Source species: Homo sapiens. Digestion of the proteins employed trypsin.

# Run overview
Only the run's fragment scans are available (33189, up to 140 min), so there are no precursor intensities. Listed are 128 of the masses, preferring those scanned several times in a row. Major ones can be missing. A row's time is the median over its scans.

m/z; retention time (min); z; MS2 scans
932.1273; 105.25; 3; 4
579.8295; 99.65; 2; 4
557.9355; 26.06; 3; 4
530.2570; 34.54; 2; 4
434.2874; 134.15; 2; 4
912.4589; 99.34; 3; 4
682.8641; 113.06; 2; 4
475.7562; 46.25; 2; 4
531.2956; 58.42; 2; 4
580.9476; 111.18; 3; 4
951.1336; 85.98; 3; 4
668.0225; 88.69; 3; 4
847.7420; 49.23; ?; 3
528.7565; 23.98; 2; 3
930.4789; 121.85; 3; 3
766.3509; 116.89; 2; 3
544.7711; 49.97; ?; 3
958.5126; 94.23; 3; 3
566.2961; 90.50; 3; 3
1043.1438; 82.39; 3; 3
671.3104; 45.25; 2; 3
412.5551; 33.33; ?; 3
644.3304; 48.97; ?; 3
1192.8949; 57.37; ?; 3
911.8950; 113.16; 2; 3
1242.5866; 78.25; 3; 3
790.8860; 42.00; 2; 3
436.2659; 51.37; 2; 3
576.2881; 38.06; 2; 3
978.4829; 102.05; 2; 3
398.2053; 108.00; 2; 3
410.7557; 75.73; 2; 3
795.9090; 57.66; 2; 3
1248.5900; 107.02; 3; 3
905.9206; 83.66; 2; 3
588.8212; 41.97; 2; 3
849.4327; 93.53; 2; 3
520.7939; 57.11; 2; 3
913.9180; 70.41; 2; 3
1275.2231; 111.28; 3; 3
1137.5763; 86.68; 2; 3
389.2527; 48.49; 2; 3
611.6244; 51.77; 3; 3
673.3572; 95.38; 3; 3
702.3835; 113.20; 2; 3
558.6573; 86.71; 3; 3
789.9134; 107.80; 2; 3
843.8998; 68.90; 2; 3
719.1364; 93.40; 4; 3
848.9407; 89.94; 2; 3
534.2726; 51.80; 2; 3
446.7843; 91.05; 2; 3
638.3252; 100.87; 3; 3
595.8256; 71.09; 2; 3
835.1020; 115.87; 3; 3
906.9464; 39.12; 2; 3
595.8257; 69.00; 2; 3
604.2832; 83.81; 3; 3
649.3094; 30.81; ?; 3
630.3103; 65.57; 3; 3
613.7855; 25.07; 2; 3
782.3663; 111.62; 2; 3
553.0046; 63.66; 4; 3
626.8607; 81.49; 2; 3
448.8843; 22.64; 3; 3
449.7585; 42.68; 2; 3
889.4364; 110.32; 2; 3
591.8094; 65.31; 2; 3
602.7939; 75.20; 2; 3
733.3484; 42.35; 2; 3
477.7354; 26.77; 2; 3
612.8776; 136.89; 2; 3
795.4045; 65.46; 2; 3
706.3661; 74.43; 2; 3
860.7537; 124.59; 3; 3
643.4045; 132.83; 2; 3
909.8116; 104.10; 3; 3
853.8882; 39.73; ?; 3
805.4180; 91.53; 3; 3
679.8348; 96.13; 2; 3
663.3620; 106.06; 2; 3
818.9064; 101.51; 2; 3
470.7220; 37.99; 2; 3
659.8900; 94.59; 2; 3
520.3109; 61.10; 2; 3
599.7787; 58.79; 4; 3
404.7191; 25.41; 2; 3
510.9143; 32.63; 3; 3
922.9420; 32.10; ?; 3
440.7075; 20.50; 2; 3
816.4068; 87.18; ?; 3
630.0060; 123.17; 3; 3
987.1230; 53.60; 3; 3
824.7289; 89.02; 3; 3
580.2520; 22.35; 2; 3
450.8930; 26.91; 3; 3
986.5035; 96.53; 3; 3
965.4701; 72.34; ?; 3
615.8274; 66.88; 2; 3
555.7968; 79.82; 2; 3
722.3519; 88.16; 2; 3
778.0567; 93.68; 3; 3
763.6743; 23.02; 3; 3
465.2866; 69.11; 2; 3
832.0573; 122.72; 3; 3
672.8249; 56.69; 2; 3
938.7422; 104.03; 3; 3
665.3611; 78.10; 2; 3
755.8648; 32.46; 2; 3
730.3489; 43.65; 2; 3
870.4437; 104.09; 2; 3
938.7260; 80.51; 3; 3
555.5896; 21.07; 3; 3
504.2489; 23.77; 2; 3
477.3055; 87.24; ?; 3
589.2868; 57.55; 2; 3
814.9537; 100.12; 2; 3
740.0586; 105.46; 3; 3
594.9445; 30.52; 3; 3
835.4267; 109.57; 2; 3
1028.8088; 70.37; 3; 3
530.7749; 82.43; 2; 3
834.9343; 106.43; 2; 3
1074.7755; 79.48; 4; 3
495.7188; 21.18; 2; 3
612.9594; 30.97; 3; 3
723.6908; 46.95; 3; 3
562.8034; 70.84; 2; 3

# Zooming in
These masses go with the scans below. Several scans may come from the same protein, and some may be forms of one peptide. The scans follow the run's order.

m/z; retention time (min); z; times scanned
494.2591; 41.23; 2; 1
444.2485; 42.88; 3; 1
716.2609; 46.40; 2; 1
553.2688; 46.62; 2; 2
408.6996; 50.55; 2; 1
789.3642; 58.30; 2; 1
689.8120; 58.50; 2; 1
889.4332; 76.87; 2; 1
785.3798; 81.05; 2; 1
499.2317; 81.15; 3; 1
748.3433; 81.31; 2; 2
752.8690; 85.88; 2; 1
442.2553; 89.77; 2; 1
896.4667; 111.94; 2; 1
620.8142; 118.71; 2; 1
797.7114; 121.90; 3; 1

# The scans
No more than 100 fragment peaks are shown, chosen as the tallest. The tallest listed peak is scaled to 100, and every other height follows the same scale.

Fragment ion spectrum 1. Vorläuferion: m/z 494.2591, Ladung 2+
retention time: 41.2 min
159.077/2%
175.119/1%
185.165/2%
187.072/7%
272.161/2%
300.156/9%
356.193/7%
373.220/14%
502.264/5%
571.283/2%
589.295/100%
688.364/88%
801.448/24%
Assignments: [(175.119, "y1"), (373.220, "y3"), (502.264, "y4"), (589.295, "y5"), (688.364, "y6"), (801.448, "y7"), (187.072, "b2"), (300.156, "b3"), (356.193, "y3-NH3"), (571.283, "y5-H2O"), (159.077, "a2"), (272.161, "a3")]
Top hit: DALVSQ[+0.9840]PTR
ID confidence: confident
From: Collagen alpha-1(XIV) chain (COL14A1, Q05707)

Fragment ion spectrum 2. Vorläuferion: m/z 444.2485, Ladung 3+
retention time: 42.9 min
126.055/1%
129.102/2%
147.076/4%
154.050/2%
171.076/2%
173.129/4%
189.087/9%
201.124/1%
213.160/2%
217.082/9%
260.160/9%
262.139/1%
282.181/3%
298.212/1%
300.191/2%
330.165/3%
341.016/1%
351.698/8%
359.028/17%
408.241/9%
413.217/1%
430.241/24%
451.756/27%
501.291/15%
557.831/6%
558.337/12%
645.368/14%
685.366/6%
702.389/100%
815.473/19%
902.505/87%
Assignments: [(430.241, "y4"), (558.337, "y5"), (645.368, "y6"), (702.389, "y7"), (351.698, "y7 2+"), (815.473, "y8"), (408.241, "y8 2+"), (902.505, "y9"), (451.756, "y9 2+"), (501.291, "y10 2+"), (557.831, "y11 2+"), (217.082, "b2"), (330.165, "b3"), (413.217, "y4-NH3"), (685.366, "y7-NH3"), (189.087, "a2"), (173.129, "internal-SI-CO"), (201.124, "internal-SI"), (213.160, "internal-LV"), (282.181, "internal-LVS-H2O"), (300.191, "internal-LVS")]
Top hit: SELVSIGSKPSAR
ID confidence: confident
From: Collagen alpha-1(XIV) chain (COL14A1, Q05707)

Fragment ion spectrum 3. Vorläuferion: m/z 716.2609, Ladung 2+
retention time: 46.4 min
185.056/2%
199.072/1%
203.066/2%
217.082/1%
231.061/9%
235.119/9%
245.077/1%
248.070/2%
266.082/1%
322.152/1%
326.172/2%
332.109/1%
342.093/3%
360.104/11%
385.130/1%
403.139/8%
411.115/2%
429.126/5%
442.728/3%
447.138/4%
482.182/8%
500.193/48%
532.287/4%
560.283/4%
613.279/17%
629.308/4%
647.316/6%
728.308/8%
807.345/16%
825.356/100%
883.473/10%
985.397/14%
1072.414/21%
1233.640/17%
Assignments: [(266.082, "y2"), (403.139, "y3"), (500.193, "y4"), (613.279, "y5"), (728.308, "y6"), (825.356, "y7"), (985.397, "y8"), (1072.414, "y9"), (231.061, "b2"), (360.104, "b3"), (447.138, "b4"), (248.070, "y2-H2O"), (385.130, "y3-H2O"), (482.182, "y4-H2O"), (807.345, "y7-H2O"), (342.093, "b3-H2O"), (429.126, "b4-H2O"), (203.066, "a2"), (332.109, "a3"), (199.072, "internal-ES-H2O"), (217.082, "internal-ES"), (235.119, "internal-PH"), (245.077, "internal-DE"), (322.152, "internal-PHS"), (326.172, "internal-PDL"), (560.283, "internal-PDLPH"), (647.316, "internal-PDLPHS")]
Top hit: DDESC[+57.0215]PDLPHSC[+57.0215]
ID confidence: confident
From: Collagen alpha-1(XIV) chain (COL14A1, Q05707)

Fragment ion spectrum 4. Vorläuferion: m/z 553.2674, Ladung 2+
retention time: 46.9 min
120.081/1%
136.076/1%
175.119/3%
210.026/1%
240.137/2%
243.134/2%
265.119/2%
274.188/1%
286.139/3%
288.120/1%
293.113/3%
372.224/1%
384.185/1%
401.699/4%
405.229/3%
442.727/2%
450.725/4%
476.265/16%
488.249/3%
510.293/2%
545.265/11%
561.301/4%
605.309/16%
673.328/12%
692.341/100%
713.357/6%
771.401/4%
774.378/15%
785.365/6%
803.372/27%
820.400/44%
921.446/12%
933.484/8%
Assignments: [(175.119, "y1"), (274.188, "y2"), (405.229, "y3"), (476.265, "y4"), (605.309, "y5"), (692.341, "y6"), (820.400, "y7"), (933.484, "y8"), (286.139, "b3"), (803.372, "y7-NH3"), (401.699, "y7-H2O 2+"), (288.120, "internal-SQ[+0.9840]A")]
Top hit: GDLQSQ[+0.9840]AMVR
ID confidence: confident
From: Collagen alpha-1(XIV) chain (COL14A1, Q05707)

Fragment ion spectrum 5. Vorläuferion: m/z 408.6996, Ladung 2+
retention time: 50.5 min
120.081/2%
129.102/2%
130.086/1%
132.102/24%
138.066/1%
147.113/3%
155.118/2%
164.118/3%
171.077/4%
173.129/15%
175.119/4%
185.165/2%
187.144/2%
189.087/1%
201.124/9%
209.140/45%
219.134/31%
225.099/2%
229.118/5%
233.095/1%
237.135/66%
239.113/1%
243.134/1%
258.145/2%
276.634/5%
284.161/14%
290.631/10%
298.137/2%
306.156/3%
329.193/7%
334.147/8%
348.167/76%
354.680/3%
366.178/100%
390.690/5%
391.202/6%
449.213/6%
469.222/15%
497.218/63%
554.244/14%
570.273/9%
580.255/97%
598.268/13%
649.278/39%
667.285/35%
Assignments: [(132.102, "y1"), (219.134, "y2"), (237.135, "b2"), (366.178, "b3"), (497.218, "b4"), (598.268, "b5"), (201.124, "y2-H2O"), (348.167, "b3-H2O"), (290.631, "b5-H2O 2+"), (667.285, "b6-H2O"), (334.147, "b6-H2O 2+"), (209.140, "a2"), (469.222, "a4"), (570.273, "a5"), (171.077, "internal-TS-H2O"), (189.087, "internal-TS"), (229.118, "internal-VE"), (233.095, "internal-MT")]
Top hit: HVEMTSL
ID confidence: probable
From: Collagen alpha-1(XIV) chain (COL14A1, Q05707)

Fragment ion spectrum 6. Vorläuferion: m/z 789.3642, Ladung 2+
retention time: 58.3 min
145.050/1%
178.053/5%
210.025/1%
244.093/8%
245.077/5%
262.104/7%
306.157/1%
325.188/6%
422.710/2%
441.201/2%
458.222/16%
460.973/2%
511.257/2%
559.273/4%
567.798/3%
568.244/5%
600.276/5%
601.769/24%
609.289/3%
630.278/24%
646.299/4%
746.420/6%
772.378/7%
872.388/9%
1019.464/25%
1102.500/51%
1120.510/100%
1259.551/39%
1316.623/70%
Assignments: [(262.104, "y2"), (458.222, "y4"), (559.273, "y5"), (306.157, "b3"), (646.299, "b6"), (872.388, "b8"), (1019.464, "b9"), (1120.510, "b10"), (609.289, "b11 2+"), (1316.623, "b12"), (244.093, "y2-H2O"), (245.077, "y2-NH3"), (441.201, "y4-NH3"), (1102.500, "b10-H2O"), (600.276, "b11-H2O 2+"), (325.188, "internal-PVQ")]
Top hit: APHPDQPEFTPVQD
ID confidence: confident
From: Collagen alpha-1(XIV) chain (COL14A1, Q05707)

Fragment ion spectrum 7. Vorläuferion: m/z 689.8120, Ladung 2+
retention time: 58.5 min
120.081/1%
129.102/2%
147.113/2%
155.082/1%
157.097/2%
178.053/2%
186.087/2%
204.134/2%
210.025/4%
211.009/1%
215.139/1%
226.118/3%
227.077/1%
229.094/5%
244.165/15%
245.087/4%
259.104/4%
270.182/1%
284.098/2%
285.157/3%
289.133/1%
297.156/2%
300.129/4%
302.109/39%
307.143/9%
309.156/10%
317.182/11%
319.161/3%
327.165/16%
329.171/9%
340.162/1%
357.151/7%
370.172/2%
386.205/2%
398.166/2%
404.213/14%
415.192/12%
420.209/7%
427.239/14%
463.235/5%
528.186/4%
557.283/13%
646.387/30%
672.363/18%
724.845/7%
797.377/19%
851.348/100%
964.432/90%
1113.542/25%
Assignments: [(147.113, "y1"), (307.143, "y2"), (463.235, "y4"), (851.348, "y8"), (964.432, "y9"), (245.087, "b2"), (302.109, "b3"), (415.192, "b4"), (129.102, "y1-H2O"), (289.133, "y2-H2O"), (227.077, "b2-H2O"), (284.098, "b3-H2O"), (398.166, "b4-NH3"), (157.097, "internal-GV"), (229.094, "internal-GGN"), (285.157, "internal-NGL")]
Top hit: [+43.0058]-SNGLIC[+57.0215]GGNGVC[+57.0215]K
ID confidence: probable
From: Integrin beta-1 (ITGB1, P05556)

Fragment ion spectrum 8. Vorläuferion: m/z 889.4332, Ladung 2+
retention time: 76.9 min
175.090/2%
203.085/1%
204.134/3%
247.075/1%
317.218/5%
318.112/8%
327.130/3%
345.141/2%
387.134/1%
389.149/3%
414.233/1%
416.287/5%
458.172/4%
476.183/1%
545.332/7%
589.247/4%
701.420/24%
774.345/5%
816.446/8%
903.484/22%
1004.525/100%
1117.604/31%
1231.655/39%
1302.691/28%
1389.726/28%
Assignments: [(204.134, "y2"), (317.218, "y3"), (416.287, "y4"), (545.332, "y5"), (701.420, "y7"), (816.446, "y8"), (903.484, "y9"), (1004.525, "y10"), (1117.604, "y11"), (1231.655, "y12"), (1302.691, "y13"), (1389.726, "y14"), (203.085, "b2"), (318.112, "b3"), (389.149, "b4"), (476.183, "b5"), (774.345, "b8"), (458.172, "b5-H2O"), (175.090, "a2"), (247.075, "internal-MN[+0.9840]"), (345.141, "internal-N[+0.9840]ASA")]
Top hit: AMN[+0.9840]ASANITSDGVEVLGK
ID confidence: confident
From: Collagen alpha-1(XIV) chain (COL14A1, Q05707)

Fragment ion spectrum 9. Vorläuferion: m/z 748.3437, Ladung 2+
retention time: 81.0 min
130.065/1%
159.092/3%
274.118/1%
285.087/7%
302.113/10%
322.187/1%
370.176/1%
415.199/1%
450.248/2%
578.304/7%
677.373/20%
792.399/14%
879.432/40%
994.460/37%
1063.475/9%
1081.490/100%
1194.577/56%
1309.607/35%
Assignments: [(322.187, "y2"), (450.248, "y3"), (578.304, "y4"), (677.373, "y5"), (792.399, "y6"), (879.432, "y7"), (994.460, "y8"), (1081.490, "y9"), (1194.577, "y10"), (1309.607, "y11"), (302.113, "b2"), (415.199, "b3"), (1063.475, "y9-H2O"), (274.118, "a2"), (159.092, "imm. W")]
Top hit: WDISDSDVQQFR
ID confidence: confident
From: Collagen alpha-1(XIV) chain (COL14A1, Q05707)

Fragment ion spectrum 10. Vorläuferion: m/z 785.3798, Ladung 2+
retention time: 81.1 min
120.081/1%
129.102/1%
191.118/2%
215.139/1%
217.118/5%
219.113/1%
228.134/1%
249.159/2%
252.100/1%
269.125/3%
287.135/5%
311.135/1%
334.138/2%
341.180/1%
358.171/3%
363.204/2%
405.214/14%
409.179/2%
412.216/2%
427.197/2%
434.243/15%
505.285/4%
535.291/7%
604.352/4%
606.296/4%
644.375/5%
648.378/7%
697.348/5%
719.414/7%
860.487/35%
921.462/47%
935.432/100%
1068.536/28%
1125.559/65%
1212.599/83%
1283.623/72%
Assignments: [(434.243, "y4"), (535.291, "y5"), (648.378, "y6"), (719.414, "y7"), (921.462, "y9"), (1068.536, "y10"), (1125.559, "y11"), (1212.599, "y12"), (1283.623, "y13"), (287.135, "b3"), (358.171, "b4"), (129.102, "y1-H2O"), (697.348, "y14-H2O 2+"), (269.125, "b3-H2O"), (427.197, "b5-H2O"), (215.139, "internal-LT"), (120.081, "imm. F")]
Top hit: ASQASGFSDALTGMVK
ID confidence: confident
From: Collagen alpha-1(XIV) chain (COL14A1, Q05707)

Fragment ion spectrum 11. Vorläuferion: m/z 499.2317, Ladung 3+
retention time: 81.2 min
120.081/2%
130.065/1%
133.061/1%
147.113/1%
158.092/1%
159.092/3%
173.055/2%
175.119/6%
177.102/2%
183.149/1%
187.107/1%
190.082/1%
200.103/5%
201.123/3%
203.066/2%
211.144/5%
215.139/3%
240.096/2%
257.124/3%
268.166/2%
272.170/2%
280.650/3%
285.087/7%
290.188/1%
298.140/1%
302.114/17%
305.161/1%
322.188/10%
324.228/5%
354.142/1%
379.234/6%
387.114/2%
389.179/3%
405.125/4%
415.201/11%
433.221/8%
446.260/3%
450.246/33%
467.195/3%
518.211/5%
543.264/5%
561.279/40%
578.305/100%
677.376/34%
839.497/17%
The same neutral mass as scan 9, at another charge and at about the same time. Shared peaks include that scan's b2, b3, y2, y3, y4 and y5.
Assignments: [(175.119, "y1"), (322.188, "y2"), (450.246, "y3"), (578.305, "y4"), (677.376, "y5"), (302.114, "b2"), (415.201, "b3"), (158.092, "y1-NH3"), (305.161, "y2-NH3"), (433.221, "y3-NH3"), (561.279, "y4-NH3"), (201.123, "internal-IS"), (203.066, "internal-SD"), (257.124, "internal-QQ"), (405.125, "internal-SDSD"), (120.081, "imm. F"), (159.092, "imm. W")]
Top hit: WDISDSDVQQFR
ID confidence: confident
From: Collagen alpha-1(XIV) chain (COL14A1, Q05707)

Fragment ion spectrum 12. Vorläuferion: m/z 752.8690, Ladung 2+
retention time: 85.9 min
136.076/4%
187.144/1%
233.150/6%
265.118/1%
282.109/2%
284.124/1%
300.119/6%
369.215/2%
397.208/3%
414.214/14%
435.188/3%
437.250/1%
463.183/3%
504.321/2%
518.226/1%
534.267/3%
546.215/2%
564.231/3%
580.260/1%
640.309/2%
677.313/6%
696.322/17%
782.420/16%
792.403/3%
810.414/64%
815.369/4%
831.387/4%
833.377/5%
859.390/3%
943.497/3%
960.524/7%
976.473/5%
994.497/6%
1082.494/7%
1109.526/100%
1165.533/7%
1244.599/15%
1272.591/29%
Assignments: [(233.150, "y2"), (414.214, "b3"), (640.309, "b5"), (810.414, "b7"), (994.497, "b9"), (1109.526, "b10"), (1272.591, "b11"), (580.260, "y5-H2O"), (677.313, "y6-H2O"), (792.403, "b7-H2O"), (782.420, "a7"), (1244.599, "a11"), (265.118, "internal-YT"), (282.109, "internal-PSD-H2O"), (284.124, "internal-PEG"), (300.119, "internal-PSD"), (397.208, "internal-PEGL"), (463.183, "internal-PSDY"), (564.231, "internal-PSDYT"), (136.076, "imm. Y")]
Top hit: YLHPEGLPSDYTI
ID confidence: confident
From: Collagen alpha-1(XIV) chain (COL14A1, Q05707)

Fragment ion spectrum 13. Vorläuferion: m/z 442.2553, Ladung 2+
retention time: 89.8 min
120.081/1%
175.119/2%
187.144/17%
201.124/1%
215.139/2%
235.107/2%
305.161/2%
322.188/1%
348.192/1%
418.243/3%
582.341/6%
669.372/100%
Assignments: [(175.119, "y1"), (322.188, "y2"), (582.341, "y4"), (669.372, "y5"), (215.139, "b2"), (305.161, "y2-NH3"), (418.243, "y3-NH3"), (187.144, "a2"), (201.124, "internal-IS"), (235.107, "internal-SF"), (348.192, "internal-ISF"), (120.081, "imm. F")]
Top hit: TISFLFR
ID confidence: confident
From: Collagen alpha-1(XIV) chain (COL14A1, Q05707)

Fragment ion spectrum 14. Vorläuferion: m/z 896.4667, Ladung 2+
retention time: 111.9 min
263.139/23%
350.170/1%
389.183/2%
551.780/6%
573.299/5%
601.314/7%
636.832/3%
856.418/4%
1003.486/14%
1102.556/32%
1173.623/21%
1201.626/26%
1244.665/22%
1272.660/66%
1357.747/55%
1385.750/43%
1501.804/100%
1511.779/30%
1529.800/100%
Assignments: [(263.139, "y2"), (350.170, "y3"), (573.299, "b5"), (856.418, "b8"), (1003.486, "b9"), (1102.556, "b10"), (551.780, "b10 2+"), (1201.626, "b11"), (601.314, "b11 2+"), (1272.660, "b12"), (636.832, "b12 2+"), (1385.750, "b13"), (1529.800, "b15"), (389.183, "y4-H2O"), (1511.779, "b15-H2O"), (1173.623, "a11"), (1244.665, "a12"), (1357.747, "a13"), (1501.804, "a15")]
Top hit: SSELRPGEFVVAIGSPF
ID confidence: confident
From: Serine protease HTRA1 (HTRA1, Q92743)

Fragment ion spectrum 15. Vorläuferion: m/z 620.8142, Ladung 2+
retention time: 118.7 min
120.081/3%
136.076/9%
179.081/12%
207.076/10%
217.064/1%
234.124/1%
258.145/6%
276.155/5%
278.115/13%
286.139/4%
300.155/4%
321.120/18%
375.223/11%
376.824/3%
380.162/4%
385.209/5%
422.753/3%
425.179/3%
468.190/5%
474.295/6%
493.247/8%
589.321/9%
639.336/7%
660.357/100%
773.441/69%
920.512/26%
Assignments: [(276.155, "y2"), (375.223, "y3"), (474.295, "y4"), (589.321, "y5"), (660.357, "y6"), (773.441, "y7"), (920.512, "y8"), (207.076, "b1"), (321.120, "b2"), (468.190, "b3"), (258.145, "y2-H2O"), (179.081, "a1"), (286.139, "internal-ADV"), (300.155, "internal-IAD"), (385.209, "internal-ADVV"), (120.081, "imm. F"), (136.076, "imm. Y")]
Top hit: [+43.0058]-YNFIADVVEK
ID confidence: probable
From: Serine protease HTRA1 (HTRA1, Q92743) (or a close relative)

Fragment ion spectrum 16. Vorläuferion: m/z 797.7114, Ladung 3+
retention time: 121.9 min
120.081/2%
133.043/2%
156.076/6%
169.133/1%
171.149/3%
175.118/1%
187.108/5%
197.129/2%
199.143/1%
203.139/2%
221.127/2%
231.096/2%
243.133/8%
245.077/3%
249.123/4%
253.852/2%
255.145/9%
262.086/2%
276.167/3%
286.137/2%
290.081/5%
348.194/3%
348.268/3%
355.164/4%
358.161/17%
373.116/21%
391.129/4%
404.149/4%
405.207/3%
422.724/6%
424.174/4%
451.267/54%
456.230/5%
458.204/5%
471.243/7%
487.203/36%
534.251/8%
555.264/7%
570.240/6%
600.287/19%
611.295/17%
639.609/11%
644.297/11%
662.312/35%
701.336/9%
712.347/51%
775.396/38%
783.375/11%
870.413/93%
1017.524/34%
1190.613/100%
Assignments: [(156.076, "y1"), (255.145, "y2"), (451.267, "y4"), (611.295, "y5"), (712.347, "y6"), (783.375, "y7"), (870.413, "y8"), (243.133, "b2"), (358.161, "b3"), (487.203, "b4"), (600.287, "b5"), (169.133, "internal-PV-CO"), (171.149, "internal-VV-CO"), (197.129, "internal-PV"), (199.143, "internal-VV"), (221.127, "internal-TF-CO"), (231.096, "internal-ET"), (245.077, "internal-ED"), (249.123, "internal-TF"), (262.086, "internal-TC[+57.0215]"), (290.081, "internal-C[+57.0215]E"), (348.194, "internal-TFV"), (373.116, "internal-C[+57.0215]ET-H2O"), (391.129, "internal-C[+57.0215]ET"), (456.230, "internal-C[+57.0215]PVV"), (458.204, "internal-TC[+57.0215]PV"), (471.243, "internal-DELI"), (120.081, "imm. F"), (133.043, "imm. C(cam)")]
Top hit: IEDELITFVC[+57.0215]ETASATC[+57.0215]PVVH
ID confidence: confident
From: Collagen alpha-1(XIV) chain (COL14A1, Q05707)

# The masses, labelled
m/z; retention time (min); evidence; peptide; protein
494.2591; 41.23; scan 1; DALVSQ[+0.9840]PTR; COL14A1
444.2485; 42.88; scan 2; SELVSIGSKPSAR; COL14A1
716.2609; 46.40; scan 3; DDESC[+57.0215]PDLPHSC[+57.0215]; COL14A1
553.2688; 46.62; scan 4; GDLQSQ[+0.9840]AMVR; COL14A1
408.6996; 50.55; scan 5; HVEMTSL; COL14A1
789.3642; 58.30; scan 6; APHPDQPEFTPVQD; COL14A1
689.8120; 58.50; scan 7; [+43.0058]-SNGLIC[+57.0215]GGNGVC[+57.0215]K; ITGB1
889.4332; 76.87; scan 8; AMN[+0.9840]ASANITSDGVEVLGK; COL14A1
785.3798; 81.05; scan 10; ASQASGFSDALTGMVK; COL14A1
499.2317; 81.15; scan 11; WDISDSDVQQFR; COL14A1
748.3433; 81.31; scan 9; WDISDSDVQQFR; COL14A1
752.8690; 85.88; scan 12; YLHPEGLPSDYTI; COL14A1
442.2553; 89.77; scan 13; TISFLFR; COL14A1
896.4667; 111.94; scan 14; SSELRPGEFVVAIGSPF; HTRA1
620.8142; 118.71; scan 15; [+43.0058]-YNFIADVVEK; HTRA1 (or a close relative)
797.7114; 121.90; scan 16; IEDELITFVC[+57.0215]ETASATC[+57.0215]PVVH; COL14A1

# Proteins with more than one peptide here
- Scans 1, 2, 3, 4, 5, 6, 8, 9, 10, 11, 12, 13 and 16: 12 peptides of Collagen alpha-1(XIV) chain (COL14A1, Q05707). These scans cover residues 755-766, 901-916, 929-935, 1175-1187, 1201-1221, 1267-1293, 1382-1399, 1440-1451, 1608-1617 and 1771-1784 of its 1796 residues.
- Scans 14 and 15: 2 peptides of Serine protease HTRA1 (HTRA1, Q92743). These scans cover residues 169-178 and 270-286 of its 480 residues. 1 of the peptides could also come from a close relative.